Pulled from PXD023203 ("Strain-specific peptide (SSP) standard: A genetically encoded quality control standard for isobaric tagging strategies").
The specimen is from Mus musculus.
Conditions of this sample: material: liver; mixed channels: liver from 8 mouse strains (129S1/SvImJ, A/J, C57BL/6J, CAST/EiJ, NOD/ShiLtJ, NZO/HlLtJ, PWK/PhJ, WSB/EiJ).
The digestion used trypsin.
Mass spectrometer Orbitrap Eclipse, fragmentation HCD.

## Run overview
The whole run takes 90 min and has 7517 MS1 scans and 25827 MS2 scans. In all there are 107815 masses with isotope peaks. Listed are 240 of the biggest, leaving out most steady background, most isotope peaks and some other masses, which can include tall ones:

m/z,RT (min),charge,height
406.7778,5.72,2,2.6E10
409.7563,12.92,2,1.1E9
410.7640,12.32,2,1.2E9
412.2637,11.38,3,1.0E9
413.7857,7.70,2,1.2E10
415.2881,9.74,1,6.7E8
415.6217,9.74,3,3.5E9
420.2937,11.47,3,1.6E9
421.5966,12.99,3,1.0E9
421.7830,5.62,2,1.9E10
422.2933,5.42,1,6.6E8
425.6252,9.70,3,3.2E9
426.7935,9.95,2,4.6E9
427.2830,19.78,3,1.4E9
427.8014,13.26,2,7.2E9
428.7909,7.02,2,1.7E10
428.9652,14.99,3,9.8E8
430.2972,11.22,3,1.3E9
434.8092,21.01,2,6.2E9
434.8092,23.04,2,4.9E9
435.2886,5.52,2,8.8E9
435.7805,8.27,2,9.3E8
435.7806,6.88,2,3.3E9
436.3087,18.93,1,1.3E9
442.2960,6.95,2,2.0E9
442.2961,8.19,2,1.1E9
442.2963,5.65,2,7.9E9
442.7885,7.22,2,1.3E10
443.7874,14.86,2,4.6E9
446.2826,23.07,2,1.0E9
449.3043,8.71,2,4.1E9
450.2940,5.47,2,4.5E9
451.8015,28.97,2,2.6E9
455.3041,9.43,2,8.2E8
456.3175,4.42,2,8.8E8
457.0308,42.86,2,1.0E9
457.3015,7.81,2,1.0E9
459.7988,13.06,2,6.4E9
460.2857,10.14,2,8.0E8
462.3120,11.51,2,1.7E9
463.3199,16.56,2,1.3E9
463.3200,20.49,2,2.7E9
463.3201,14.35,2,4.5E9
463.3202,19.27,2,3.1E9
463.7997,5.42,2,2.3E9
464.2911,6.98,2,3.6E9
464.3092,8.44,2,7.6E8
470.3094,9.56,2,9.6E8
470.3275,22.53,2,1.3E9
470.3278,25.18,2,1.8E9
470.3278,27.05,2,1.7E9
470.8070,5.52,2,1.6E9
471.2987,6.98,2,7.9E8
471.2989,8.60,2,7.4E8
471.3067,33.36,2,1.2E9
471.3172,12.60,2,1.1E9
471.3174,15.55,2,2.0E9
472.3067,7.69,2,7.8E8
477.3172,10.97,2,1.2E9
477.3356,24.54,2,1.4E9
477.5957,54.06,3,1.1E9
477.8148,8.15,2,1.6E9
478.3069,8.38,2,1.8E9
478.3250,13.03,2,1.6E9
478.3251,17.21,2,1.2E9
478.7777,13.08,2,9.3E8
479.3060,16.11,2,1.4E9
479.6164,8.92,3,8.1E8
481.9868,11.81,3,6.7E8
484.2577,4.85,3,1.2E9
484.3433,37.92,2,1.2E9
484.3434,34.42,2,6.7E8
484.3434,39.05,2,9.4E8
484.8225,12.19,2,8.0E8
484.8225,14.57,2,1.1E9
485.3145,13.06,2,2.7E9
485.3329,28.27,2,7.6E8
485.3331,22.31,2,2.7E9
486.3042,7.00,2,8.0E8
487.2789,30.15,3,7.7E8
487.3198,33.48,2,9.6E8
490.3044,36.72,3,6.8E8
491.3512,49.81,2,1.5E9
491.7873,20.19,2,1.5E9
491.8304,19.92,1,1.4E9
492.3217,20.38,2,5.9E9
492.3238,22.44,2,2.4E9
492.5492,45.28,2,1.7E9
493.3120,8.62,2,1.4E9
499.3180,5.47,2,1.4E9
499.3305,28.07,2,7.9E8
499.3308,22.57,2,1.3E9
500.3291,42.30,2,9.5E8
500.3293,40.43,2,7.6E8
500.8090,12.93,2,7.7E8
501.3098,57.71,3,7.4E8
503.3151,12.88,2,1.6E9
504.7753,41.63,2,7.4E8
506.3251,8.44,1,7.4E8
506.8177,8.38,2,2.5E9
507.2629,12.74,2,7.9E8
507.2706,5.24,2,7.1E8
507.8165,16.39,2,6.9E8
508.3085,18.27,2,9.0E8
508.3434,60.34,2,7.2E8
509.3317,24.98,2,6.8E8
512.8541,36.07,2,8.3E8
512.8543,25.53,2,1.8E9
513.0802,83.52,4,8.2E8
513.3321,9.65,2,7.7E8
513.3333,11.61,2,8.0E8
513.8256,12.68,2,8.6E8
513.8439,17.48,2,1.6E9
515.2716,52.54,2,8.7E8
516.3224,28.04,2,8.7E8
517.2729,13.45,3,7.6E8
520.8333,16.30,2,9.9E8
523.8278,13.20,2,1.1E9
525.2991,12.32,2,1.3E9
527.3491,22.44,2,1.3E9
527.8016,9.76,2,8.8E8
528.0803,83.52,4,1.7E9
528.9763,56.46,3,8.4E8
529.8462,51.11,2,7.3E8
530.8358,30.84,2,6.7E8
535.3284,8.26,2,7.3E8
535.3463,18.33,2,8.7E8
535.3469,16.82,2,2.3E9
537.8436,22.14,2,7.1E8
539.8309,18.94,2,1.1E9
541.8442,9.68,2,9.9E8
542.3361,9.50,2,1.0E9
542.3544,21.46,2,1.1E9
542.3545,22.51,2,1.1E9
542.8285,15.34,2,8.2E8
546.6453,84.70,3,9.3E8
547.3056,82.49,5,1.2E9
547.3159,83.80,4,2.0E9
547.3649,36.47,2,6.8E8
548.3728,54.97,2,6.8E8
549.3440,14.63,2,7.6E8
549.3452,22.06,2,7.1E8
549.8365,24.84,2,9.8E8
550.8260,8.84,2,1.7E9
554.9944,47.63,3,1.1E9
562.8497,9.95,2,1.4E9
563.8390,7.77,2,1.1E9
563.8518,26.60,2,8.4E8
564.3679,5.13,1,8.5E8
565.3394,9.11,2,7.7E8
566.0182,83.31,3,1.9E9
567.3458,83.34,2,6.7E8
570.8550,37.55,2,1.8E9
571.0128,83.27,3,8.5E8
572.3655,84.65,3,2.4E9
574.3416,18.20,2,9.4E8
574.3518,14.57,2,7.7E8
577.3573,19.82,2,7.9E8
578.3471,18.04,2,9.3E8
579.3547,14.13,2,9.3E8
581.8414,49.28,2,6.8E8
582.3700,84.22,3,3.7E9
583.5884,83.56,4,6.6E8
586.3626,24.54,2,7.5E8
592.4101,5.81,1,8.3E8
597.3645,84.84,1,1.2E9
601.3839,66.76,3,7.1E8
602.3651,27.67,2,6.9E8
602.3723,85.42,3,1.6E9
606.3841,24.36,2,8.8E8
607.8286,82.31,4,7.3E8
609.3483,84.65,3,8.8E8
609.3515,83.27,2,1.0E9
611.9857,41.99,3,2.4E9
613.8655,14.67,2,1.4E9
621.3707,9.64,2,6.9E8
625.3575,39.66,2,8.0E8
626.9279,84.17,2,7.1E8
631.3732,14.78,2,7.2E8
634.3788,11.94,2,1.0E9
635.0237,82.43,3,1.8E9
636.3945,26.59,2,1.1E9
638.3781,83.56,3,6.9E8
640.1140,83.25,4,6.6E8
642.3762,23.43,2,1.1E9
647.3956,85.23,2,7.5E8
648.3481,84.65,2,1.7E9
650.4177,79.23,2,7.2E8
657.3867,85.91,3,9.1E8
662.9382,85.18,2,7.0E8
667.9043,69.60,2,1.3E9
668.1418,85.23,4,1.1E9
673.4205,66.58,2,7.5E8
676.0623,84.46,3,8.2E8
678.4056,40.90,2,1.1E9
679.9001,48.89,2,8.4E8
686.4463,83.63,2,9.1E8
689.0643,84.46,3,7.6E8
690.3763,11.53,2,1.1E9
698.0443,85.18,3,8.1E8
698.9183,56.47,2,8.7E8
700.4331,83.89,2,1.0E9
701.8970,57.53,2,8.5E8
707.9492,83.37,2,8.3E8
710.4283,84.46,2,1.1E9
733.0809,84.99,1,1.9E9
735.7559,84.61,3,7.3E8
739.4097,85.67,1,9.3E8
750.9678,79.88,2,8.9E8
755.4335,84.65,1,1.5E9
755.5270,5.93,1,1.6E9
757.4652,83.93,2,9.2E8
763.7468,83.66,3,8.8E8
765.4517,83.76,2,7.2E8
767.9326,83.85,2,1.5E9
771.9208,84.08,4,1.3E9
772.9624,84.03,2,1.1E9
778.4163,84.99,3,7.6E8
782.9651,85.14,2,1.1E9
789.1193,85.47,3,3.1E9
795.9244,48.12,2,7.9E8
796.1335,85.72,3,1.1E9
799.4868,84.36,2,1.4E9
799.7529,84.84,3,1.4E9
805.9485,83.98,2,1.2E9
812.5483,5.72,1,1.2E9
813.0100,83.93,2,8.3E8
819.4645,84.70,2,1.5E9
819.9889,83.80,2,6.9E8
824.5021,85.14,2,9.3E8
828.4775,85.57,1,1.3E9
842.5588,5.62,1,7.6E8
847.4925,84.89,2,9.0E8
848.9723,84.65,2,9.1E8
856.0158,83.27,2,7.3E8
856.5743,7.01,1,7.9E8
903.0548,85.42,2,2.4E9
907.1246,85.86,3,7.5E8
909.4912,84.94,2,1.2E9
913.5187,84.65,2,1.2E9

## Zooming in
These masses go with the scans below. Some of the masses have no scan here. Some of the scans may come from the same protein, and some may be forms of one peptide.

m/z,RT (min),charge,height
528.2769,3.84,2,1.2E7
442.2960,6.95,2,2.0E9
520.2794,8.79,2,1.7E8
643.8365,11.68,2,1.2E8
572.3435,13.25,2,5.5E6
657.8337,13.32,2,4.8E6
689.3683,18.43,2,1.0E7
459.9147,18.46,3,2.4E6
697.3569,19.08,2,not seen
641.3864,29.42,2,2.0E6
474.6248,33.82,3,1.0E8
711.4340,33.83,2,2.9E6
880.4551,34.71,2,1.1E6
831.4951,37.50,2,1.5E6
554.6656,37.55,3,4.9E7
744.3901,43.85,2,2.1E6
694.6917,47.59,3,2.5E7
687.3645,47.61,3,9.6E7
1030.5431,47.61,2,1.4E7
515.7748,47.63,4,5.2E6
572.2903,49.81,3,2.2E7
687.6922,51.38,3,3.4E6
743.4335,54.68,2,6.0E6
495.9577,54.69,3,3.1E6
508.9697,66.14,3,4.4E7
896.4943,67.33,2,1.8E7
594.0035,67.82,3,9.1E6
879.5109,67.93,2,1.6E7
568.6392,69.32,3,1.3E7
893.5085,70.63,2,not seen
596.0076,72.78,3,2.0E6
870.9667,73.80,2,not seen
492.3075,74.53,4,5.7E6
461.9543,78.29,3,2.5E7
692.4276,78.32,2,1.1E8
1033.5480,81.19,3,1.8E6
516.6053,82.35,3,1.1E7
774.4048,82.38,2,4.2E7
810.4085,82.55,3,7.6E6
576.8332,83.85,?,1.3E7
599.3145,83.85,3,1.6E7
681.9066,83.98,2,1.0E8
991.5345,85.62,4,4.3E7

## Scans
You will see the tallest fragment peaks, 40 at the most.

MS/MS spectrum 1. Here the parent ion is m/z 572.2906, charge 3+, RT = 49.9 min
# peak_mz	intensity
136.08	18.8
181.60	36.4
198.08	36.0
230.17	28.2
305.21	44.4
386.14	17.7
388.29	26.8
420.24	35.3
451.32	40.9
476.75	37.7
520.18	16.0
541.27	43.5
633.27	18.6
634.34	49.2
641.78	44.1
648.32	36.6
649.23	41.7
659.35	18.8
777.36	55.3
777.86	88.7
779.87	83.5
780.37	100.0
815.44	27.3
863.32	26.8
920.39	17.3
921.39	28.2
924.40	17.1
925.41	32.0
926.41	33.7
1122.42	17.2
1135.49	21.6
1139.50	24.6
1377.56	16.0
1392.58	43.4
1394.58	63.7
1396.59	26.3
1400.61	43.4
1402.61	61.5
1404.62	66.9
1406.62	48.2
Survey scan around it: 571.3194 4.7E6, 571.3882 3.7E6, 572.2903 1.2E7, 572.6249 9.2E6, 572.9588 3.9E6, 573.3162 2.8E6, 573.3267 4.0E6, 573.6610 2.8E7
Fragment assignments: nothing assigned
Possible sequences: no peptide assigned

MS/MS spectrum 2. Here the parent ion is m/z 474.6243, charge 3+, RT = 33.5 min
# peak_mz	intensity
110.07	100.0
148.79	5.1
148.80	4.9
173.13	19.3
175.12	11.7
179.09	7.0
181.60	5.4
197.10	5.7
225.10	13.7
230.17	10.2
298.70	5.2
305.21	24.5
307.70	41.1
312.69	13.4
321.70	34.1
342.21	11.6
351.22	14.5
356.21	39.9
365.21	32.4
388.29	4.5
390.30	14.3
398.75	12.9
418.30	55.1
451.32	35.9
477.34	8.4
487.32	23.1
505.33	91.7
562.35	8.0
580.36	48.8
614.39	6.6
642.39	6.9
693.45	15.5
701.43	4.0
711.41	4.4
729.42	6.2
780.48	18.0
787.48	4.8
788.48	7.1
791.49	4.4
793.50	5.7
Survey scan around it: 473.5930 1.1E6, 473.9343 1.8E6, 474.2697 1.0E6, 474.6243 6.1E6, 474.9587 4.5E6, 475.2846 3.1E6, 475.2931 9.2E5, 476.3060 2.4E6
Fragment assignments: y1 +K[TMTpro] at 451.32; y2 +E at 580.36; y3 +I at 693.45; y4 +S at 780.48; b1 +[TMTpro]-L at 418.30; b2 +S at 505.33; b3 +H at 642.39; b3 2+ at 321.70; b4 +S at 729.42; b4 2+ at 365.21; y2-H2O at 562.35; b2-H2O at 487.32; b3-H2O 2+ at 312.69; b4-H2O at 711.41; b4-H2O 2+ at 356.21; a1 at 390.30; a2 at 477.34; a3 at 614.39; a4 at 701.43; int(SH-CO) at 197.10; int(SH) at 225.10; immonium H at 110.07; tag ion at 305.21
Possible sequences:
- [TMTpro]-LSHSIEK[TMTpro] - 0.99

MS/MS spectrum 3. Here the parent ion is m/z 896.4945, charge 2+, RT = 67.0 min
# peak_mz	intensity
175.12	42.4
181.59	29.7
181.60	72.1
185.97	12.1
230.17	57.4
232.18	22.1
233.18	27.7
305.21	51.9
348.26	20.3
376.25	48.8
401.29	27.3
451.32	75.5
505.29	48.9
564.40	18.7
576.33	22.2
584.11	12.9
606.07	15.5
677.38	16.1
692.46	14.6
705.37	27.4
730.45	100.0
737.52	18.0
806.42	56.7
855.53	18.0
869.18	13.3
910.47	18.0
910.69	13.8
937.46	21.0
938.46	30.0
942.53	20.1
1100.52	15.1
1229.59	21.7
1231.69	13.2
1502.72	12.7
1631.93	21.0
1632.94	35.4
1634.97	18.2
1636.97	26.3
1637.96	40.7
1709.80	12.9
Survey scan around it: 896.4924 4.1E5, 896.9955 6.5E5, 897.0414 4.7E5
Fragment assignments: y1 +K[TMTpro] at 451.32; y2 +I at 564.40; y3 +Q at 692.46; y4 +Y at 855.53; b1 +[TMTpro]-A at 376.25; b2 +E at 505.29; b3 +A at 576.33; b4 +E at 705.37; b5 +T at 806.42; b6 +M at 937.46; b7 +Y at 1100.52; a1 at 348.26; a4 at 677.38; tag ion at 305.21
Possible sequences:
- [TMTpro]-AEAETMYQIK[TMTpro] - 0.99

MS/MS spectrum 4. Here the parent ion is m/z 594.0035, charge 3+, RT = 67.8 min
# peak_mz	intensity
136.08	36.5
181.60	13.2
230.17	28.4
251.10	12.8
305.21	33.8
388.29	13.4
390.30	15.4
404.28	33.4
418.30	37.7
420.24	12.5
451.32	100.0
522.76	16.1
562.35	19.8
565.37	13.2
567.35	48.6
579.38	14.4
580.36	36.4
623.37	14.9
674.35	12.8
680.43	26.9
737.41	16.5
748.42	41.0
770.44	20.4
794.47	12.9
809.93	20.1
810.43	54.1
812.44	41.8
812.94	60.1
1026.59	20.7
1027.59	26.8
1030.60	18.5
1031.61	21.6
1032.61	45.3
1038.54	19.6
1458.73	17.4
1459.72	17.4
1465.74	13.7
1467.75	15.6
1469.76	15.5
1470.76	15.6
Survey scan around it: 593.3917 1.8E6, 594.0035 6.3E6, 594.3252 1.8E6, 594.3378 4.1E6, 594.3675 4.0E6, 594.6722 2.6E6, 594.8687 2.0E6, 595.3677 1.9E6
Fragment assignments: y1 +K[TMTpro] at 451.32; b1 +[TMTpro]-L at 418.30; a1 at 390.30; tag ion at 305.21
Possible sequences:
- [TMTpro]-LVSESSDVVSK[TMTpro] and a sodium ion in place of a proton (+21.982 Da), position not fixed by the fragments - 0.30

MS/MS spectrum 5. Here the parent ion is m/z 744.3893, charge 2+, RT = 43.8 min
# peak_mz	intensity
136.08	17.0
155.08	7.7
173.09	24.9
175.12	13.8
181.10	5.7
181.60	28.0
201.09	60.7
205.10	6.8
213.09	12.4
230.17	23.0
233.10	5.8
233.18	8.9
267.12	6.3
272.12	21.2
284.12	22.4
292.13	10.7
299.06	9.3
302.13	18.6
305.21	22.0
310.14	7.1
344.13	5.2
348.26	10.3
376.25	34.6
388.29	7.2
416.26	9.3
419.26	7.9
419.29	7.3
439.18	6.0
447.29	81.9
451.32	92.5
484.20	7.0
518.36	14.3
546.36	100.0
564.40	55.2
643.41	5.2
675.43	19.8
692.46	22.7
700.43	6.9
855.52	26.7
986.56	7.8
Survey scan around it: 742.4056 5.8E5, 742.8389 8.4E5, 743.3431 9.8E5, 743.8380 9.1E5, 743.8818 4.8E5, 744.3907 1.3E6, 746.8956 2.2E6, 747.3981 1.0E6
Relative to scan 3, this peptide measures about 304.21 Da lighter. Shared peaks include scan 3's y1, y2, y3 and y4. Moved by the same mass: scan 3's b2 to 201.09, b3 to 272.12.
Fragment assignments: y1 +K[TMTpro] at 451.32; y2 +I at 564.40; y3 +Q at 692.46; y4 +Y at 855.52; y5 +M at 986.56; b2 +AE at 201.09; b3 +A at 272.12; y3-NH3 at 675.43; b5-H2O at 484.20; a2 at 173.09; int(TM-CO) at 205.10; int(TM) at 233.10; int(AET-H2O) at 284.12; int(YQ) at 292.13; int(AET) at 302.13; immonium Y at 136.08; tag ion at 305.21
Possible sequences:
- AEAETMYQIK[TMTpro] - 0.99

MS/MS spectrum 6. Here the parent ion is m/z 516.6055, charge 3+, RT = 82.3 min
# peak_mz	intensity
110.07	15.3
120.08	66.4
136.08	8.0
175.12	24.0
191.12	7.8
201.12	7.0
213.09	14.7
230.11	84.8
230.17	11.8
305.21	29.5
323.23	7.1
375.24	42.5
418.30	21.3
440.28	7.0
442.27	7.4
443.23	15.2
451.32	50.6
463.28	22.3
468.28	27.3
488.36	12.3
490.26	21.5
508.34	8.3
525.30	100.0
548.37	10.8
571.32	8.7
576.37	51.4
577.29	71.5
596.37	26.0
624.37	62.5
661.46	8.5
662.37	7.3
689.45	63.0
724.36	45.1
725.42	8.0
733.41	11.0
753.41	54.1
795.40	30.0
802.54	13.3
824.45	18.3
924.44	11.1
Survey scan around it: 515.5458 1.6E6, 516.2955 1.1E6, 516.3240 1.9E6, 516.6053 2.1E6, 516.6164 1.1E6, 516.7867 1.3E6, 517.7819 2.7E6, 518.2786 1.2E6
Fragment assignments: y1 +R at 175.12; y3 +SL at 375.24; y4 +D at 490.26; y5 +S at 577.29; y6 +F at 724.36; y7 +A at 795.40; y8 +E at 924.44; b1 +[TMTpro]-Y at 468.28; b2 +G at 525.30; b3 +V at 624.37; b4 +E at 753.41; b5 +A at 824.45; a1 at 440.28; a3 at 596.37; a4 at 725.42; int(SL) at 201.12; immonium F at 120.08; immonium Y at 136.08; tag ion at 305.21
Possible sequences:
- [TMTpro]-YGVEAFSDSLR - 0.99

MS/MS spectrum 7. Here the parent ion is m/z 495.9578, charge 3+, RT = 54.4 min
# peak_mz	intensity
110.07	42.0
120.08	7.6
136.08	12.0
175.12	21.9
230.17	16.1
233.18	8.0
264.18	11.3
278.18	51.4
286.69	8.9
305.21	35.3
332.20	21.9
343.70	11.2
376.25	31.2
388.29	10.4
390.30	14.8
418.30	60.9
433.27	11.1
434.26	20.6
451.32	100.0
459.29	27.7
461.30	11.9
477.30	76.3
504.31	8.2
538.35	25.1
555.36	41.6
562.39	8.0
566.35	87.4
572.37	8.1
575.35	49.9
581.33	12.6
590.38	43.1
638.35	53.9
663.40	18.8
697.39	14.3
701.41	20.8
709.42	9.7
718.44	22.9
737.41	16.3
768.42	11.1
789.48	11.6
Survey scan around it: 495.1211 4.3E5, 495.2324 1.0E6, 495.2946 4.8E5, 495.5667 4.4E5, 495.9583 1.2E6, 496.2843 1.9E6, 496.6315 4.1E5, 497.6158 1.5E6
Fragment assignments: y1 +K[TMTpro] at 451.32; y2 +D at 566.35; y3 +M at 697.39; y4 +A at 768.42; b1 +[TMTpro]-A at 376.25; b2 +T at 477.30; b3 +L at 590.38; b4 +Q at 718.44; b5 +A at 789.48; b2-H2O at 459.29; b3-H2O at 572.37; b4-NH3 at 701.41; a3 at 562.39; tag ion at 305.21
Possible sequences:
- [TMTpro]-ATLQAMDK[TMTpro] - 0.99

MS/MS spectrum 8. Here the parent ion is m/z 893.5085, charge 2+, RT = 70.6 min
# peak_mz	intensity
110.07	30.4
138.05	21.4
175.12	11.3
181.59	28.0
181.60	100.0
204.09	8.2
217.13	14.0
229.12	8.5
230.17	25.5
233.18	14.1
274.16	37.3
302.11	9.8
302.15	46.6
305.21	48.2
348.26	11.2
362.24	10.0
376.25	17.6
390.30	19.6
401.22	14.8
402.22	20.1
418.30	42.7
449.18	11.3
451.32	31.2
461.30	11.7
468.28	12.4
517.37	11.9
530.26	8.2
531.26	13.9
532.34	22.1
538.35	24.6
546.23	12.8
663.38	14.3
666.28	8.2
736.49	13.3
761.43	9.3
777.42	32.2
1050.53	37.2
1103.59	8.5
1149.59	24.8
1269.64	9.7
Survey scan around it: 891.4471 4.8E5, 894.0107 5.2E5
Fragment assignments: y1 +K[TMTpro] at 451.32; y2 +S at 538.35; y4 +VV at 736.49; y9 at 1269.64; b1 +[TMTpro]-L at 418.30; b2 +V at 517.37; b4 +S[Formyl]E at 761.43; b7 +SSD at 1050.53; b8 +V at 1149.59; a1 at 390.30; tag ion at 305.21
Possible sequences:
- [TMTpro]-LVS[Formyl]ESSDVVSK[TMTpro] - 0.80

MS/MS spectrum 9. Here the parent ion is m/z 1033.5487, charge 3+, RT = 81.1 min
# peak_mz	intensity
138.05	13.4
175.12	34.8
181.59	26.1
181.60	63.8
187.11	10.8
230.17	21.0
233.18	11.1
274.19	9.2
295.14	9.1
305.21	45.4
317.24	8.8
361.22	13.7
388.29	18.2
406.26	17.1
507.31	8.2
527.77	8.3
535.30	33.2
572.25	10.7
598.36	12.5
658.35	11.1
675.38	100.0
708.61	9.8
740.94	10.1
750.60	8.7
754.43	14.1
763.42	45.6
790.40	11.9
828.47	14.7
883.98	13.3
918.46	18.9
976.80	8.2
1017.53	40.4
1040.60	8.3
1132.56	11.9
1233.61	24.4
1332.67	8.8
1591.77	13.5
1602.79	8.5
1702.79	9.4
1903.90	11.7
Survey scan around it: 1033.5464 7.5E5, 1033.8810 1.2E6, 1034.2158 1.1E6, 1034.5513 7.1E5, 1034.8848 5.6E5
Fragment assignments: y1 +R at 175.12; y2 +V at 274.19; y3 +S at 361.22; y6 +NSI at 675.38; y7 +D at 790.40; y8 +Q at 918.46; y9 +V at 1017.53; y10 +D at 1132.56; y11 +T at 1233.61; y12 +V at 1332.67; y14 +MQ at 1591.77; y17 +PSQ at 1903.90; b1 +[TMTpro]-T at 406.26; b2 +E at 535.30; b4 +ID at 763.42; b5 2+ +K[TMTpro] at 598.36; b8 2+ +PSQ at 754.43; b10 2+ +MQ at 883.98; y6-NH3 at 658.35; y15-NH3 at 1702.79; a2 at 507.31; int(SV) at 187.11; int(PSQMQ) at 572.25; tag ion at 305.21
Possible sequences:
- [TMTpro]-TEIDK[TMTpro]PSQMQVTDVQDNSISVR - 0.99

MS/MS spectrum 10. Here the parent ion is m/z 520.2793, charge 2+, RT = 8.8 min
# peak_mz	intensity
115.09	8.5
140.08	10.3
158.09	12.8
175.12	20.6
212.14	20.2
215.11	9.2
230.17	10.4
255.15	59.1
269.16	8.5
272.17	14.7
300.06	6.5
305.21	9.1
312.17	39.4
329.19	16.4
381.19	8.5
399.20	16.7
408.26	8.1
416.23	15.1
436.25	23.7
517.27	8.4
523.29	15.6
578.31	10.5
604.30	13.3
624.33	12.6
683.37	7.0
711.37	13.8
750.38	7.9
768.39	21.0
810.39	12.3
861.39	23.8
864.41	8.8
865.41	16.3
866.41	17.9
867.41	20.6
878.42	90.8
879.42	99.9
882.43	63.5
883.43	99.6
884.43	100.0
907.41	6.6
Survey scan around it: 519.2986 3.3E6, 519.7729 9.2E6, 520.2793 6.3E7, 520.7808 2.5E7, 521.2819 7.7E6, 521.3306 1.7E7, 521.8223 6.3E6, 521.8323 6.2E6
Fragment assignments: y1 +R at 175.12; y2 +P at 272.17; y3 +G at 329.19; y4 +S at 416.23; y5 +T at 517.27; y6 +S at 604.30; b1 +[TMTpro]-M at 436.25; b2 +S at 523.29; b3 +T at 624.33; b4 +S at 711.37; b5 +G at 768.39; y1-NH3 at 158.09; y2-NH3 at 255.15; y3-NH3 at 312.17; y4-NH3 at 399.20; b5-H2O at 750.38; a1 at 408.26; a4 at 683.37; tag ion at 305.21
Possible sequences:
- [TMTpro]-MSTSGPR - 0.99

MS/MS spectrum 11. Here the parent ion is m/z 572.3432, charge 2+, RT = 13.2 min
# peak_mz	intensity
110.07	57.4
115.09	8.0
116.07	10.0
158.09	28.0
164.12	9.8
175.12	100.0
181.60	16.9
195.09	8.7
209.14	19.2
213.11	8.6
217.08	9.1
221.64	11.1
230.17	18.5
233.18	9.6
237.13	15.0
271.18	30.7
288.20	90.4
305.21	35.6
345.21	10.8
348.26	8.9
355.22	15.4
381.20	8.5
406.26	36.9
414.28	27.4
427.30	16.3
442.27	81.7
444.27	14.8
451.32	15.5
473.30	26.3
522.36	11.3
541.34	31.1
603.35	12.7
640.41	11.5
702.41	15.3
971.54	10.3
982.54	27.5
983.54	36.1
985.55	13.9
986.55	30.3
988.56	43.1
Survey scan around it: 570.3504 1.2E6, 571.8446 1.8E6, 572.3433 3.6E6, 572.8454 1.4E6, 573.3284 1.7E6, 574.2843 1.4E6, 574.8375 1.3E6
Fragment assignments: y1 +R at 175.12; y2 +I at 288.20; y5 +VSE at 603.35; y6 +V at 702.41; b1 +[TMTpro]-H at 442.27; b2 +V at 541.34; b3 +V at 640.41; y1-NH3 at 158.09; y2-NH3 at 271.18; b4-H2O 2+ at 355.22; a1 at 414.28; int(SE) at 217.08; immonium H at 110.07; tag ion at 305.21
Possible sequences:
- [TMTpro]-HVVSEIR - 0.99

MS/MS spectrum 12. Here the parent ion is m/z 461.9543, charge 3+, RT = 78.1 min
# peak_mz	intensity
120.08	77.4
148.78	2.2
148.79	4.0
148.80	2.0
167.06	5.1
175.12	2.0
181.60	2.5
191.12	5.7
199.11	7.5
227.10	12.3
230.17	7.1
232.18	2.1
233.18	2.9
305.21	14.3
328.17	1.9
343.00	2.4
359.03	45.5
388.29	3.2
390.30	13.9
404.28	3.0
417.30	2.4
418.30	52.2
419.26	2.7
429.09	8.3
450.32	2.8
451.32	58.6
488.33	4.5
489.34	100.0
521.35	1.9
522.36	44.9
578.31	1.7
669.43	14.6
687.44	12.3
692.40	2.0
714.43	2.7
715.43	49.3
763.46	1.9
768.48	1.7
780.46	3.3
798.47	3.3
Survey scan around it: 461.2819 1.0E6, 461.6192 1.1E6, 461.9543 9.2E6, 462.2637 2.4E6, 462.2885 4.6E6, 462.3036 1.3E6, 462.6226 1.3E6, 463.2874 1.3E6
Fragment assignments: y1 +K[TMTpro] at 451.32; y2 +A at 522.36; y3 +F at 669.43; y4 +E at 798.47; b1 +[TMTpro]-L at 418.30; b2 +A at 489.34; b4 +PE at 715.43; y4-H2O at 780.46; a1 at 390.30; a4 at 687.44; int(PE-CO) at 199.11; int(PE) at 227.10; immonium F at 120.08; tag ion at 305.21
Possible sequences:
- [TMTpro]-LAPEFAK[TMTpro] - 0.99

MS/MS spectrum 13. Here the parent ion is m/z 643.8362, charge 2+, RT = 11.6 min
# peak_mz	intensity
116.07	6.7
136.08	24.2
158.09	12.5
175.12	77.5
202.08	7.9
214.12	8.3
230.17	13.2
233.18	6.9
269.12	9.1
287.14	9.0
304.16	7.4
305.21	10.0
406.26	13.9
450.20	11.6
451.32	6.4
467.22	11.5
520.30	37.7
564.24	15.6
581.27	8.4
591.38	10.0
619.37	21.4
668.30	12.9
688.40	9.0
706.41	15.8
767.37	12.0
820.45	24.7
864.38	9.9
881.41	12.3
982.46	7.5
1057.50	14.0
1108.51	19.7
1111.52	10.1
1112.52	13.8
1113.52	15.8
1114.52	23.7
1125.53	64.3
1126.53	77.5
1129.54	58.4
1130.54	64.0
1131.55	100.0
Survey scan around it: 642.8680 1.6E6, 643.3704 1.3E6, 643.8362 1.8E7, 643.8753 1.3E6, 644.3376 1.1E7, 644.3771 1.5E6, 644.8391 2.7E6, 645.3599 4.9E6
Fragment assignments: y1 +R at 175.12; y2 +E at 304.16; y3 +Y at 467.22; y4 +N at 581.27; y5 +S at 668.30; y6 +V at 767.37; y7 +N at 881.41; b1 +[TMTpro]-T at 406.26; b2 +N at 520.30; b3 +V at 619.37; b4 +S at 706.41; b5 +N at 820.45; y1-NH3 at 158.09; y2-NH3 at 287.14; y3-NH3 at 450.20; y4-NH3 at 564.24; y7-NH3 at 864.38; b4-H2O at 688.40; a3 at 591.38; immonium Y at 136.08; tag ion at 305.21
Possible sequences:
- [TMTpro]-TNVSNYER - 0.99

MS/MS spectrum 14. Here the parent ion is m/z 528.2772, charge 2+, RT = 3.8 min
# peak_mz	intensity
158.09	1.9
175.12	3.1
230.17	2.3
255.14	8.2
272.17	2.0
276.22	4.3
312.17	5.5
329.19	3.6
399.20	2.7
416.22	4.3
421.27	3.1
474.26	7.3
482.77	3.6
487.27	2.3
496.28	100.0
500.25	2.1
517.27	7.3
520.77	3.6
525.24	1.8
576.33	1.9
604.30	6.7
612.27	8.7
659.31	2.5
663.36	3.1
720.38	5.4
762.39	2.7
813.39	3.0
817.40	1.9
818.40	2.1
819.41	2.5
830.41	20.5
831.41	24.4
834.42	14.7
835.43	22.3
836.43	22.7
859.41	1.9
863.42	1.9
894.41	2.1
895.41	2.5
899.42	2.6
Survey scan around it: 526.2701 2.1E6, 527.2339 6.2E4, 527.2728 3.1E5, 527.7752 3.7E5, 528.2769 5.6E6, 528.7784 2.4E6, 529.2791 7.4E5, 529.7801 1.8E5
Against scan 10, this peptide measures about 16.00 Da heavier. The peaks in common include scan 10's y1, y2, y3, y4, y5 and y6.
Fragment assignments: y1 +R at 175.12; y2 +P at 272.17; y3 +G at 329.19; y4 +S at 416.22; y5 +T at 517.27; y6 +S at 604.30; y1-NH3 at 158.09; y2-NH3 at 255.14; y3-NH3 at 312.17; y4-NH3 at 399.20; y5-NH3 at 500.25; b3-CH4SO at 576.33; b4-CH4SO at 663.36; b5-CH4SO at 720.38; b6-H2O at 863.42; parent-CH4SO 2+ at 496.28
Possible sequences:
- [TMTpro]-M[Oxidation]STSGPR - 0.99

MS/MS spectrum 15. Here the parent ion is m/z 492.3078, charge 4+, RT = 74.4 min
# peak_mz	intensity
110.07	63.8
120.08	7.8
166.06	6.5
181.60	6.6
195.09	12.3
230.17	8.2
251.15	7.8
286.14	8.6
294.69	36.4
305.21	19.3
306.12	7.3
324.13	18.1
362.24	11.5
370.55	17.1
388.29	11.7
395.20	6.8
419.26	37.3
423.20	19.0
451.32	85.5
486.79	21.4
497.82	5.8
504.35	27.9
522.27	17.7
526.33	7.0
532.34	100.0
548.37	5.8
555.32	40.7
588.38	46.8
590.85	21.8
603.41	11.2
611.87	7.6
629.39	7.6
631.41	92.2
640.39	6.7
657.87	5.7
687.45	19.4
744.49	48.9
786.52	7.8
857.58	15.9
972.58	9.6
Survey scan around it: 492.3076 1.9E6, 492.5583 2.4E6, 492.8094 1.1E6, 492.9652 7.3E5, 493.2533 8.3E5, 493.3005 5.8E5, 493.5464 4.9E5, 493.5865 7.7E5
Fragment assignments: y1 +K[TMTpro] at 451.32; y2 +H at 588.38; y2 2+ at 294.69; y3 +V at 687.45; y4 +V at 786.52; y6 +GE at 972.58; y6 2+ at 486.79; y7 2+ +H at 555.32; y7 3+ at 370.55; y8 2+ +I at 611.87; b1 +[TMTpro]-G at 362.24; b2 +G at 419.26; b3 +L at 532.34; b4 +V at 631.41; b5 +L at 744.49; b6 +I at 857.58; b7 2+ +H at 497.82; b8 2+ +G at 526.33; b9 2+ +E at 590.85; b10 2+ +V at 640.39; a3 at 504.35; a4 at 603.41; int(HG) at 195.09; int(IH) at 251.15; int(GEV) at 286.14; int(HGE-H2O) at 306.12; int(HGE) at 324.13; int(HGEV) at 423.20; immonium H at 110.07; tag ion at 305.21
Possible sequences:
- [TMTpro]-GGLVLIHGEVVHK[TMTpro] - 0.99

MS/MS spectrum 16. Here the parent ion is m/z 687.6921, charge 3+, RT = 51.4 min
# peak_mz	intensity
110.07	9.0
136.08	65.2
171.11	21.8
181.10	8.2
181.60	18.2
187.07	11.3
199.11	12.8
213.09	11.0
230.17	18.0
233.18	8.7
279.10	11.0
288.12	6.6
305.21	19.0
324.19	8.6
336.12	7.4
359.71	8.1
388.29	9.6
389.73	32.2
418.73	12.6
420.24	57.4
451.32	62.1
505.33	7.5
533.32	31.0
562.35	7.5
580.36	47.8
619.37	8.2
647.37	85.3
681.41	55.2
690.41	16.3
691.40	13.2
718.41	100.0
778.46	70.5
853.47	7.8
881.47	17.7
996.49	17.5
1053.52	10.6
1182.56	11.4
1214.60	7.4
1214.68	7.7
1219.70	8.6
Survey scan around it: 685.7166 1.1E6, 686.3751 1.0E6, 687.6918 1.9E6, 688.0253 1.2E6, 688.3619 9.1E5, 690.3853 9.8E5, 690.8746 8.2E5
Fragment assignments: y1 +K[TMTpro] at 451.32; y2 +E at 580.36; y3 +T at 681.41; y4 +P at 778.46; y4 2+ at 389.73; b1 +[TMTpro]-D at 420.24; b2 +I at 533.32; b3 +N at 647.37; b4 +A at 718.41; b5 +Y at 881.47; b6 +N[Deamidated] at 996.49; b7 +G at 1053.52; b8 +E at 1182.56; y2-H2O at 562.35; a2 at 505.33; a3 at 619.37; a4 at 690.41; a5 at 853.47; int(TP-CO) at 171.11; int(TP-H2O) at 181.10; int(GE) at 187.07; int(TP) at 199.11; int(YN[Deamidated]) at 279.10; int(GET) at 288.12; int(YN[Deamidated]G) at 336.12; immonium Y at 136.08; tag ion at 305.21
Possible sequences:
- [TMTpro]-DINAYN[Deamidated]GETPTEK[TMTpro] - 0.99

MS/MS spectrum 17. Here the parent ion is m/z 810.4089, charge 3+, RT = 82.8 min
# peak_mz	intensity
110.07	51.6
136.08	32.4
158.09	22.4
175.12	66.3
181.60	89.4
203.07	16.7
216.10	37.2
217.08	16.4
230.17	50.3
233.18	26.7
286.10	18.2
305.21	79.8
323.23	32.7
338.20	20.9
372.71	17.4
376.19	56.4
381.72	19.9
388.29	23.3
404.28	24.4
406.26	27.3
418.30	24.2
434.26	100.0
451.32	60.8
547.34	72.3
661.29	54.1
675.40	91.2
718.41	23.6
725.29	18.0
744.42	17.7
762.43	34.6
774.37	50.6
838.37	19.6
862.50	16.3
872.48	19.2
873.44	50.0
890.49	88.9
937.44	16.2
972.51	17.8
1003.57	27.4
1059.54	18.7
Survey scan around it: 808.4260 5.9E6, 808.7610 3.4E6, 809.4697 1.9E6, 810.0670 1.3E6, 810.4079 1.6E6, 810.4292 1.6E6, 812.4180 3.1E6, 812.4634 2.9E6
Fragment assignments: y1 +R at 175.12; y3 +NS at 376.19; y6 +SM[Oxidation]D at 725.29; y7 +L at 838.37; y8 +V at 937.44; b1 +[TMTpro]-E at 434.26; b2 +L at 547.34; b3 +Q at 675.40; b4 +S at 762.43; b5 +Q at 890.49; b6 +I at 1003.57; y1-NH3 at 158.09; y6-CH4SO at 661.29; y7-CH4SO at 774.37; y8-CH4SO at 873.44; y9-CH4SO at 972.51; y10-CH4SO at 1059.54; b4-H2O at 744.42; b5-H2O at 872.48; a1 at 406.26; a5 at 862.50; int(SD) at 203.07; int(QS) at 216.10; int(DT) at 217.08; tag ion at 305.21
Possible sequences:
- [TMTpro]-ELQSQISDTSVVLSM[Oxidation]DNSR - 0.99

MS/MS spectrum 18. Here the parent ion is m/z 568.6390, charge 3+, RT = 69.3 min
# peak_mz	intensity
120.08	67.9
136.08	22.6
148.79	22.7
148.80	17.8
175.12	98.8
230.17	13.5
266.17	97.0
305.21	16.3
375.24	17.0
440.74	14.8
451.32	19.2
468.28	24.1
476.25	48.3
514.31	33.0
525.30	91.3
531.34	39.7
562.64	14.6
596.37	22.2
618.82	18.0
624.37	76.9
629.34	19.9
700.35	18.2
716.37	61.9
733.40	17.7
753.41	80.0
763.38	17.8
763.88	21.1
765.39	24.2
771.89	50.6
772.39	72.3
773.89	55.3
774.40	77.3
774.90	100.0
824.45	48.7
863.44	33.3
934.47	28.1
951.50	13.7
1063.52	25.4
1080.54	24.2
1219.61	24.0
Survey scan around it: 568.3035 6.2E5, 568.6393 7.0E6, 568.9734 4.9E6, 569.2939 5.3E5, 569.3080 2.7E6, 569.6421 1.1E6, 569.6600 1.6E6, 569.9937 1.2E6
Relative to scan 6, the neutral mass is about 156.10 Da heavier. The peaks in common include that scan's b1, b2, b3, b4, b5 and y1. Shifted by that mass: scan 6's y3 to 531.34 (y4 here), y5 to 733.40 (y6 here), y7 to 951.50 (y8 here), y8 to 1080.54 (y9 here).
Fragment assignments: y1 +R at 175.12; y4 +SLR at 531.34; y4 2+ at 266.17; y6 +SD at 733.40; y7 2+ +F at 440.74; y8 +A at 951.50; y8 2+ at 476.25; y9 +E at 1080.54; y11 2+ +GV at 618.82; b1 +[TMTpro]-Y at 468.28; b2 +G at 525.30; b3 +V at 624.37; b4 +E at 753.41; b5 +A at 824.45; b11 2+ at 765.39; y4-NH3 at 514.31; y5-NH3 at 629.34; y6-NH3 at 716.37; y7-NH3 at 863.44; y8-NH3 at 934.47; y9-NH3 at 1063.52; y11-NH3 at 1219.61; a3 at 596.37; parent-H2O 3+ at 562.64; immonium F at 120.08; immonium Y at 136.08; tag ion at 305.21
Possible sequences:
- [TMTpro]-YGVEAFSDSLRR - 0.99

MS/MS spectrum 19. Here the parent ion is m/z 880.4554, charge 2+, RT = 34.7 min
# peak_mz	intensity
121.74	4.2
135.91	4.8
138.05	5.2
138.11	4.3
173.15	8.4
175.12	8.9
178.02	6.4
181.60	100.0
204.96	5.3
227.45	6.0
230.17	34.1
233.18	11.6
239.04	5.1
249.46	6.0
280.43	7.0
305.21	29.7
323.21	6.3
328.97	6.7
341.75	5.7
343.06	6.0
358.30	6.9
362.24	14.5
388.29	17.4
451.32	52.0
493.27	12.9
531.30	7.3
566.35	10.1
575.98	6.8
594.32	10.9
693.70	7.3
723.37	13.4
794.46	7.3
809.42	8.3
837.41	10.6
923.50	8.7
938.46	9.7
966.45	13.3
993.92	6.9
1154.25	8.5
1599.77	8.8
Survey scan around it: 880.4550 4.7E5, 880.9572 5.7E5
Fragment assignments: y1 +K[TMTpro] at 451.32; y2 +D at 566.35; y4 +VE at 794.46; y5 +E at 923.50; b1 +[TMTpro]-G at 362.24; b2 +M at 493.27; b3 +T at 594.32; b4 +E at 723.37; b5 +N at 837.41; b6 +E at 966.45; a5 at 809.42; a6 at 938.46; tag ion at 305.21
Possible sequences:
- [TMTpro]-GMTENEVEDK[TMTpro] - 0.99

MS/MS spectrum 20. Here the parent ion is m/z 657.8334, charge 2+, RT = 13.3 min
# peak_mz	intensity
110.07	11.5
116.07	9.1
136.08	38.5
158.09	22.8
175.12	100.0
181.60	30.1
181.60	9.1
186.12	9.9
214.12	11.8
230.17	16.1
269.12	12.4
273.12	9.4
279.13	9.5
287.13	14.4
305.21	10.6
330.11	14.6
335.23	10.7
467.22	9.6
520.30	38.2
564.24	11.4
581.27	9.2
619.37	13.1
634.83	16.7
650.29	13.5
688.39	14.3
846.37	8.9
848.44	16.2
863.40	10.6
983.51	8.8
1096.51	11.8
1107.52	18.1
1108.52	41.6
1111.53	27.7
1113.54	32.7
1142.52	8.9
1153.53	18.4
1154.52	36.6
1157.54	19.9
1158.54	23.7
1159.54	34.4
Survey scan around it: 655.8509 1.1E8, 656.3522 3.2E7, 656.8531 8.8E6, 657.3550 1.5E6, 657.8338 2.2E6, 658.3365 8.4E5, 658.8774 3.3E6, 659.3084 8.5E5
Compared with scan 13, the neutral mass is about 27.99 Da heavier. Recurring here: that scan's b2, b3, y1, y3 and y4. Shifted by that mass: that scan's b5 to 848.44.
Fragment assignments: y1 +R at 175.12; y3 +YE at 467.22; y4 +N at 581.27; b2 +[TMTpro]-TN at 520.30; b3 +V at 619.37; b5 +S[Formyl]N at 848.44; y1-NH3 at 158.09; y2-NH3 at 287.13; y4-NH3 at 564.24; immonium Y at 136.08; tag ion at 305.21
Possible sequences:
- [TMTpro]-TNVS[Formyl]NYER - 0.90

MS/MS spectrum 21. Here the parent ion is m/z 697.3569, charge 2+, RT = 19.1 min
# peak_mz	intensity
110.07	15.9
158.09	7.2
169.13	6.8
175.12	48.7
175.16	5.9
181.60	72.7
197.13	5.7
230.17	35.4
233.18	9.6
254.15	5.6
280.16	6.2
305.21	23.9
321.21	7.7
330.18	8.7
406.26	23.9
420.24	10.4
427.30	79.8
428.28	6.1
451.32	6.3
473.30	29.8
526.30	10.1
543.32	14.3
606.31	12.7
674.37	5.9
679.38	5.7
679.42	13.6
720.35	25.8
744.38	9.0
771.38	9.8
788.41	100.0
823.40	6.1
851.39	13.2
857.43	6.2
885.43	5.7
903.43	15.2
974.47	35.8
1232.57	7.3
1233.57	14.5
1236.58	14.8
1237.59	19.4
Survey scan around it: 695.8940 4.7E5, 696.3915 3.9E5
Fragment assignments: y1 +R at 175.12; y5 at 543.32; y6 +M at 674.37; y7 +N at 788.41; y8 +N[Deamidated] at 903.43; y9 +A at 974.47; b1 +[TMTpro]-D at 420.24; b3 +AN[Deamidated] at 606.31; b4 +N at 720.35; b5 +M at 851.39; y1-NH3 at 158.09; y3-NH3 at 330.18; y5-NH3 at 526.30; y7-NH3 at 771.38; y8-H2O at 885.43; a5 at 823.40; int(PV-CO) at 169.13; int(PV) at 197.13; tag ion at 305.21
Possible sequences:
- [TMTpro]-DAN[Deamidated]NMPVTAR - 0.99

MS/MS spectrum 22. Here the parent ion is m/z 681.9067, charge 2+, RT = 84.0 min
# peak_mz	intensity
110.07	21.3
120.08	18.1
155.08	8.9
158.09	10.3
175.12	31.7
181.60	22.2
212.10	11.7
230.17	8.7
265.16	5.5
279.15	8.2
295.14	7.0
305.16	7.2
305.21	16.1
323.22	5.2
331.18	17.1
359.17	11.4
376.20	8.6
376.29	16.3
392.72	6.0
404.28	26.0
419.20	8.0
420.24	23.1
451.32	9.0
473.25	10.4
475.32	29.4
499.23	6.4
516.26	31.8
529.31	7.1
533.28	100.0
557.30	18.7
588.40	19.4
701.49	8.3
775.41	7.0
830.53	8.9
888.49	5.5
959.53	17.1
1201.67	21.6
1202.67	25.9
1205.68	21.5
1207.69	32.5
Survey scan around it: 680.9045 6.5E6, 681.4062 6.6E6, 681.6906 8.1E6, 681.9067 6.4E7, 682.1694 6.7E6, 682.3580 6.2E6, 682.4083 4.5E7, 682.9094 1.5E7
Fragment assignments: y1 +R at 175.12; y5 at 533.28; y7 +IE at 775.41; y8 +I at 888.49; y9 +A at 959.53; b1 +[TMTpro]-V at 404.28; b2 +A at 475.32; b3 +I at 588.40; b4 +I at 701.49; b5 +E at 830.53; y1-NH3 at 158.09; y2-NH3 at 305.16; y4-NH3 at 419.20; y5-NH3 at 516.26; a1 at 376.29; int(PG) at 155.08; int(PGG) at 212.10; int(PGGF) at 359.17; immonium F at 120.08; tag ion at 305.21
Possible sequences:
- [TMTpro]-VAIIEPGGFR - 0.99

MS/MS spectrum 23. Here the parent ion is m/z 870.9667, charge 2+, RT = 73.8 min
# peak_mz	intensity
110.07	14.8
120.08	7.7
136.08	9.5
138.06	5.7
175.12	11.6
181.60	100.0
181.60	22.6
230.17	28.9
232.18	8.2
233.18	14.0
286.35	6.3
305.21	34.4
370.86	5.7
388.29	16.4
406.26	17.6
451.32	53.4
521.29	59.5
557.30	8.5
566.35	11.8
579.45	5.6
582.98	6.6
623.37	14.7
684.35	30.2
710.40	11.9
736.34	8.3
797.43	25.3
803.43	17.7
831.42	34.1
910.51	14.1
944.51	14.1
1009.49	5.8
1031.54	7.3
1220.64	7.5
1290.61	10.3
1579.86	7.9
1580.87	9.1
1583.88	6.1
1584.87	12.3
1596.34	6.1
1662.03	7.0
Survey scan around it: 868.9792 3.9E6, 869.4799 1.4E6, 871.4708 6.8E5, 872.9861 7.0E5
Fragment assignments: y1 +K[TMTpro] at 451.32; y2 +D at 566.35; y3 +G at 623.37; y4 +S at 710.40; y5 +S at 797.43; y6 +L at 910.51; y8 +YF at 1220.64; b1 +[TMTpro]-T at 406.26; b2 +D at 521.29; b3 +Y at 684.35; b4 +F at 831.42; b5 +L at 944.51; b6 +S at 1031.54; b9 +SGD at 1290.61; a4 at 803.43; immonium F at 120.08; immonium Y at 136.08; tag ion at 305.21
Possible sequences:
- [TMTpro]-TDYFLSSGDK[TMTpro] - 0.99

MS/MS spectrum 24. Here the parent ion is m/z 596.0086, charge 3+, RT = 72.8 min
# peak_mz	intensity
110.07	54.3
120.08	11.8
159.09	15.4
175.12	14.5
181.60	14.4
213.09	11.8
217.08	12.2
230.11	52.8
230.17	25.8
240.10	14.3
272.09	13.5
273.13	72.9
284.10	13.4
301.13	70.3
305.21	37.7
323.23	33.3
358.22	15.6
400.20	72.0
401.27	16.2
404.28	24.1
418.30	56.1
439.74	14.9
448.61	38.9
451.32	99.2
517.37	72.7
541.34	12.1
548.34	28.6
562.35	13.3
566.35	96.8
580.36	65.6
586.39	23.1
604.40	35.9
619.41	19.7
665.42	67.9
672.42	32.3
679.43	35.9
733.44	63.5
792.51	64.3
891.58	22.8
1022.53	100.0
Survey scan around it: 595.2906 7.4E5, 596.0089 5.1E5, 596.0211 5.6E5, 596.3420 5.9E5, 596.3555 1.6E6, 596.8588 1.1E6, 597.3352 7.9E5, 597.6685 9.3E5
Fragment assignments: y1 +K[TMTpro] at 451.32; y2 +S[Formyl] at 566.35; y3 +V at 665.42; b1 +[TMTpro]-L at 418.30; b2 +V at 517.37; b3 +S at 604.40; b4 +E at 733.44; b7 +SSD at 1022.53; y2-H2O at 548.34; b3-H2O at 586.39; int(SE) at 217.08; tag ion at 305.21
Possible sequences:
- [TMTpro]-LVSESSDVVS[Formyl]K[TMTpro] - 0.90

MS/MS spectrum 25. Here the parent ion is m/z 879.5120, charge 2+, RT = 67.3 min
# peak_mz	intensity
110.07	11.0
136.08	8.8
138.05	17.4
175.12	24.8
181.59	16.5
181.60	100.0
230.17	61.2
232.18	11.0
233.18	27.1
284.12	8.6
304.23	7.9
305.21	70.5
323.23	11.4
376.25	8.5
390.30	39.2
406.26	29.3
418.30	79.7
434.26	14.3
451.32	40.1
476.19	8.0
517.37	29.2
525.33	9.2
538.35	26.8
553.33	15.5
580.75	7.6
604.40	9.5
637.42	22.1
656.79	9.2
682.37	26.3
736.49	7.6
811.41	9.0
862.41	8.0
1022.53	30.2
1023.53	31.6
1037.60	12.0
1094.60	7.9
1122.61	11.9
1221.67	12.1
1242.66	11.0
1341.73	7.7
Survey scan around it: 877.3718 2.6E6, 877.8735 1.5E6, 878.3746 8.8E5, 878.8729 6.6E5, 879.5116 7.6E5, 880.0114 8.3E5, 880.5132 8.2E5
Against scan 24, the neutral mass is about 27.99 Da lighter. Shared peaks include scan 24's b1, b2, b3, b7 and y1. Moved by the same mass: that scan's y2 to 538.35, y3 to 637.42.
Fragment assignments: y1 +K[TMTpro] at 451.32; y2 +S at 538.35; y3 +V at 637.42; y4 +V at 736.49; b1 +[TMTpro]-L at 418.30; b2 +V at 517.37; b3 +S at 604.40; b7 at 1022.53; a1 at 390.30; tag ion at 305.21; b7 isotope at 1023.53
Possible sequences:
- [TMTpro]-LVSESSDVVSK[TMTpro] - 0.99

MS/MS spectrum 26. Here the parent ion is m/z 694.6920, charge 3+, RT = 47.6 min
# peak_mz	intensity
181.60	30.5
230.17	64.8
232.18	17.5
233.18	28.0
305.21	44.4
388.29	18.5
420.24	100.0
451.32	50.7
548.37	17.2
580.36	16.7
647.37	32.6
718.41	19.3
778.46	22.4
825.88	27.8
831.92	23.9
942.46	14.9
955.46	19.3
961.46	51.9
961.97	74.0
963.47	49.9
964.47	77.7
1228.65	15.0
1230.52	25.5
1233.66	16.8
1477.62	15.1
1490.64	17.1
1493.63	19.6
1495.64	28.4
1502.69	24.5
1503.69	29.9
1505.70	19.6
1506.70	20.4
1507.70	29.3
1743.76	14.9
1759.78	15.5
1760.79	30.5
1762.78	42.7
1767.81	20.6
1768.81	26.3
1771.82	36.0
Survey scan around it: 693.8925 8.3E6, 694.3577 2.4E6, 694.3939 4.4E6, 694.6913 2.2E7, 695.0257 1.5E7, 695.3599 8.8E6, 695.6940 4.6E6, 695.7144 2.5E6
Compared with scan 16, the neutral mass is about 21.00 Da heavier. Recurring here: scan 16's b1, b3, b4, y1, y2 and y4.
Fragment assignments: y1 +K[TMTpro] at 451.32; y2 +E at 580.36; y4 +PT at 778.46; y12 2+ at 831.92; b1 +[TMTpro]-D at 420.24; b3 +IN at 647.37; b4 +A at 718.41; tag ion at 305.21
Possible sequences:
- [TMTpro]-DINAYNGETPTEK[TMTpro] with a sodium ion in place of a proton (+21.982 Da) (unlocalised) - 0.90

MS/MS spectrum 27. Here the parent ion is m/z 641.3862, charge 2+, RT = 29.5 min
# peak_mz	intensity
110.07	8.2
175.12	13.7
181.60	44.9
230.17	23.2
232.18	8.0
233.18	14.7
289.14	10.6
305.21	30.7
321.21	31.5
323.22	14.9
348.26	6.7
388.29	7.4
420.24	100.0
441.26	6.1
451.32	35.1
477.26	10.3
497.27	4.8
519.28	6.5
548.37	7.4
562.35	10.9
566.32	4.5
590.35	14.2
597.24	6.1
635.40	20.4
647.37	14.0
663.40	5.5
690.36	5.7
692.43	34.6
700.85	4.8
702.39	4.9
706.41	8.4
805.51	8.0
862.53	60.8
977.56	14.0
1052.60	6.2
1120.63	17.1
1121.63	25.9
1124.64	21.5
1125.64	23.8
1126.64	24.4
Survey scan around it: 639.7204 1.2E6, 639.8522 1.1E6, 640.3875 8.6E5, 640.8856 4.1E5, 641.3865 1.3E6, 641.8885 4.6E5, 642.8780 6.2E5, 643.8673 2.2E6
Fragment assignments: y1 +K[TMTpro] at 451.32; y3 +PS at 635.40; y4 +G at 692.43; y5 +L at 805.51; y6 +G at 862.53; b1 +[TMTpro]-N[Deamidated] at 420.24; b2 +G at 477.26; b3 +L at 590.35; b4 +G at 647.37; a3 at 562.35; tag ion at 305.21
Possible sequences:
- [TMTpro]-N[Deamidated]GLGPSK[TMTpro] - 0.99

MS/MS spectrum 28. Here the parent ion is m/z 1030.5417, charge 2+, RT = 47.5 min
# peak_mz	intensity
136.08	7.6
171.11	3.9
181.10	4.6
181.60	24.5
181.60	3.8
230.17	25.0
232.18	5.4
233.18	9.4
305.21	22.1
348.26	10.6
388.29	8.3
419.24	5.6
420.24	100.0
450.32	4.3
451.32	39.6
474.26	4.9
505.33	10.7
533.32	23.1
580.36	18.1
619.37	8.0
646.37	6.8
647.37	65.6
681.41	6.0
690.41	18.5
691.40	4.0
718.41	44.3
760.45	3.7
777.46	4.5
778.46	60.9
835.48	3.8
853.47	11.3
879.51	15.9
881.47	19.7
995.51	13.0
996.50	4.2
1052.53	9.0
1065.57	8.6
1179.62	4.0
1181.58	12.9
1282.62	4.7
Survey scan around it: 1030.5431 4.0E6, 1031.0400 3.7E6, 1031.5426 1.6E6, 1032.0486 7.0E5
Relative to scan 16, the neutral mass is about 0.99 Da lighter. The peaks in common include scan 16's b2, b3, b4, b5, y1, y2, y3 and y4. Shifted by that mass: that scan's b6 to 995.51, b7 to 1052.53, b8 to 1181.58.
Fragment assignments: y1 +K[TMTpro] at 451.32; y2 +E at 580.36; y3 +T at 681.41; y4 +P at 778.46; y5 +T at 879.51; y7 +GE at 1065.57; y8 +N at 1179.62; b1 +[TMTpro]-D at 420.24; b2 +I at 533.32; b3 +N at 647.37; b4 +A at 718.41; b5 +Y at 881.47; b6 +N at 995.51; b7 +G at 1052.53; b8 +E at 1181.58; b9 +T at 1282.62; y4-H2O at 760.45; a2 at 505.33; a3 at 619.37; a4 at 690.41; a5 at 853.47; immonium Y at 136.08; tag ion at 305.21
Possible sequences:
- [TMTpro]-DINAYNGETPTEK[TMTpro] - 0.99

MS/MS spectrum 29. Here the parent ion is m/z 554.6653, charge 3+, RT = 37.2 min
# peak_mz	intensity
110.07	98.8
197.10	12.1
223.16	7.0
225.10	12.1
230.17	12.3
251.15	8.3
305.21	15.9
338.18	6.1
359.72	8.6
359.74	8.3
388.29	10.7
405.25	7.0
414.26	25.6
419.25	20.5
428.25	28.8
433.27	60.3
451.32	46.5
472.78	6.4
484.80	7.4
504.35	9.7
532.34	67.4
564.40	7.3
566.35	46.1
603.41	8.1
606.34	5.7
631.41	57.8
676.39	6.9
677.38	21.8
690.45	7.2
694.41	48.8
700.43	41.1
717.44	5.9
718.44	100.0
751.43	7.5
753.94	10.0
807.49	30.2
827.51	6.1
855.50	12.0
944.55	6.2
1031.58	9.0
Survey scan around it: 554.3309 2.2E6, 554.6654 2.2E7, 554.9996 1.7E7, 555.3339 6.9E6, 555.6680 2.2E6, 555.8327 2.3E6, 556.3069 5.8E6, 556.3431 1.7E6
Fragment assignments: y1 +K[TMTpro] at 451.32; y2 +D at 566.35; y3 +Q at 694.41; y4 +L at 807.49; y5 +H at 944.55; y5 2+ at 472.78; y6 +S at 1031.58; b1 +[TMTpro]-Q at 433.27; b2 +V at 532.34; b3 +V at 631.41; b4 +S at 718.44; b5 +H at 855.50; b5 2+ at 428.25; b6 2+ +L at 484.80; b8 2+ +QD at 606.34; y3-H2O at 676.39; y3-NH3 at 677.38; b4-H2O at 700.43; b5-H2O 2+ at 419.25; a2 at 504.35; a3 at 603.41; a4 at 690.45; a5 at 827.51; int(SH-CO) at 197.10; int(HL-CO) at 223.16; int(SH) at 225.10; int(HL) at 251.15; int(SHL) at 338.18; immonium H at 110.07; tag ion at 305.21
Possible sequences:
- [TMTpro]-QVVSHLQDK[TMTpro] - 0.99

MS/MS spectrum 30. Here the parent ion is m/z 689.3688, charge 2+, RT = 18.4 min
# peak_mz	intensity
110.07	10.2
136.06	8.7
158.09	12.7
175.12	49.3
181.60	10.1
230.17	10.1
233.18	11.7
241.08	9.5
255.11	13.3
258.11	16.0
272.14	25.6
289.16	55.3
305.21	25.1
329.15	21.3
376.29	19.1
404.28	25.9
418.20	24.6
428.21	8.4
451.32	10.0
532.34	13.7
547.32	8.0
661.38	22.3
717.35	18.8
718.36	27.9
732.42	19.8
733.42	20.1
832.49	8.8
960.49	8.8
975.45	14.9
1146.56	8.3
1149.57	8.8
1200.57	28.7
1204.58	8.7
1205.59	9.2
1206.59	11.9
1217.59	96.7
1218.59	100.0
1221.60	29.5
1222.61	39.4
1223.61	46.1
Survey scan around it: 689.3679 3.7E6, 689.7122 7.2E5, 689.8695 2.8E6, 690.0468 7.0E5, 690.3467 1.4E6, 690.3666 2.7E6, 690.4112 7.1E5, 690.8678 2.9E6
Fragment assignments: y1 +R at 175.12; y2 +N at 289.16; y3 +E at 418.20; y6 +AVE at 717.35; b1 +[TMTpro]-V at 404.28; b2 +Q at 532.34; b3 +E at 661.38; b4 +A at 732.42; y1-NH3 at 158.09; y2-NH3 at 272.14; a1 at 376.29; int(QEA) at 329.15; int(QEAV) at 428.21; tag ion at 305.21
Possible sequences:
- [TMTpro]-VQEAVEENR - 0.99

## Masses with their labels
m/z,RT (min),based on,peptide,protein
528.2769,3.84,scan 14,[TMTpro]-M[Oxidation]STSGPR,Krt8 (or a close relative)
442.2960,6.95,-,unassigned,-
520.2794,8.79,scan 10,[TMTpro]-MSTSGPR,Krt8 (or a close relative)
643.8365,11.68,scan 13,[TMTpro]-TNVSNYER,Rdh7
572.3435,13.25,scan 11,[TMTpro]-HVVSEIR,Galk1
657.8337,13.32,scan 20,[TMTpro]-TNVS[Formyl]NYER,Rdh7
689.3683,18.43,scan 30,[TMTpro]-VQEAVEENR,Gk
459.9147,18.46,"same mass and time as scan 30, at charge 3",[TMTpro]-VQEAVEENR,Gk
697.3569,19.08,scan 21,[TMTpro]-DAN[Deamidated]NMPVTAR,a variant or close relative of Prdx6
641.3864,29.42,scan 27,[TMTpro]-N[Deamidated]GLGPSK[TMTpro],Fn1
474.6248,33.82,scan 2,[TMTpro]-LSHSIEK[TMTpro],Rdh7
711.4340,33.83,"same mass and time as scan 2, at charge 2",[TMTpro]-LSHSIEK[TMTpro],Rdh7
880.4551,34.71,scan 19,[TMTpro]-GMTENEVEDK[TMTpro],Cul2
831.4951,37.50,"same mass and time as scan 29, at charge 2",[TMTpro]-QVVSHLQDK[TMTpro],Rdh7 (or a close relative)
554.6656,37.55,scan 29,[TMTpro]-QVVSHLQDK[TMTpro],Rdh7 (or a close relative)
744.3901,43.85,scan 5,AEAETMYQIK[TMTpro],Krt8 (or a close relative)
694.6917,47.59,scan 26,"[TMTpro]-DINAYNGETPTEK[TMTpro] and a sodium ion in place of a proton (+21.982 Da), position not fixed by the fragments",Prdx6
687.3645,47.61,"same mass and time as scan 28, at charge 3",[TMTpro]-DINAYNGETPTEK[TMTpro],Prdx6
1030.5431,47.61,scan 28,[TMTpro]-DINAYNGETPTEK[TMTpro],Prdx6
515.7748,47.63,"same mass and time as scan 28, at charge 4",[TMTpro]-DINAYNGETPTEK[TMTpro],Prdx6
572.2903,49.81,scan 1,unassigned,-
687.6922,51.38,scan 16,[TMTpro]-DINAYN[Deamidated]GETPTEK[TMTpro],Prdx6
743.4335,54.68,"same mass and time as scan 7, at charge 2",[TMTpro]-ATLQAMDK[TMTpro],Kyat1
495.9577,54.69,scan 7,[TMTpro]-ATLQAMDK[TMTpro],Kyat1
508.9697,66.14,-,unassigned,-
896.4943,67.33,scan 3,[TMTpro]-AEAETMYQIK[TMTpro],Krt8 (or a close relative)
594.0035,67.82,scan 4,"[TMTpro]-LVSESSDVVSK[TMTpro] plus a sodium ion in place of a proton (+21.982 Da), site not determined (only a guess)","Krt8 (or a close relative), if the peptide is right"
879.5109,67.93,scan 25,[TMTpro]-LVSESSDVVSK[TMTpro],Krt8 (or a close relative)
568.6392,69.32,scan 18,[TMTpro]-YGVEAFSDSLRR,Rdh7 (or a close relative)
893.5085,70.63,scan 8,[TMTpro]-LVS[Formyl]ESSDVVSK[TMTpro] (uncertain),"Krt8 (or a close relative), if the peptide is right"
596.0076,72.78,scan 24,[TMTpro]-LVSESSDVVS[Formyl]K[TMTpro],Krt8 (or a close relative)
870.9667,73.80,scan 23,[TMTpro]-TDYFLSSGDK[TMTpro],Phyhd1
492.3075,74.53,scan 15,[TMTpro]-GGLVLIHGEVVHK[TMTpro],Phyhd1
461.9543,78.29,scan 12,[TMTpro]-LAPEFAK[TMTpro],Prdx6
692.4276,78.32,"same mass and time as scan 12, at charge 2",[TMTpro]-LAPEFAK[TMTpro],Prdx6
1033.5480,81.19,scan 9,[TMTpro]-TEIDK[TMTpro]PSQMQVTDVQDNSISVR,Fn1
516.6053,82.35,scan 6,[TMTpro]-YGVEAFSDSLR,Rdh7 (or a close relative)
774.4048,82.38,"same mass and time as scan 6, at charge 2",[TMTpro]-YGVEAFSDSLR,Rdh7 (or a close relative)
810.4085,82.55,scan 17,[TMTpro]-ELQSQISDTSVVLSM[Oxidation]DNSR,Krt8 (or a close relative)
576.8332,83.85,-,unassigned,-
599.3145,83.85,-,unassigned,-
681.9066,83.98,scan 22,[TMTpro]-VAIIEPGGFR,Rdh7
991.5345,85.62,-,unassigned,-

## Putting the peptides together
- Scans 2, 6, 13, 18, 20, 22 and 29: 6 peptides of Retinol dehydrogenase 7 (Rdh7, O88451). These scans cover residues 22-30, 180-191 and 200-224 of its 316 residues. 3 of the peptides could also come from a close relative.
- Scans 3, 5, 10, 14, 17, 24 and 25: 4 peptides of Keratin, type II cytoskeletal 8 (Krt8, P11679). These scans cover residues 12-18, 240-258, 282-291 and 480-490 of its 490 residues. 1 of the peptides could also come from a close relative. Scans 4 and 8 may belong here too.
- Scans 9 and 27: 2 peptides of Fibronectin (Fn1, P11276). These scans cover residues 1630-1651 and 1670-1676 of its 2477 residues.
- Scans 12, 16, 21, 26 and 28: 3 peptides of Peroxiredoxin-6 (Prdx6, O08709) or of its close relatives.
- Scans 15 and 23: 2 peptides of Phytanoyl-CoA dioxygenase domain-containing protein 1 (Phyhd1, Q9DB26). These scans cover residues 67-76 and 235-247 of its 291 residues.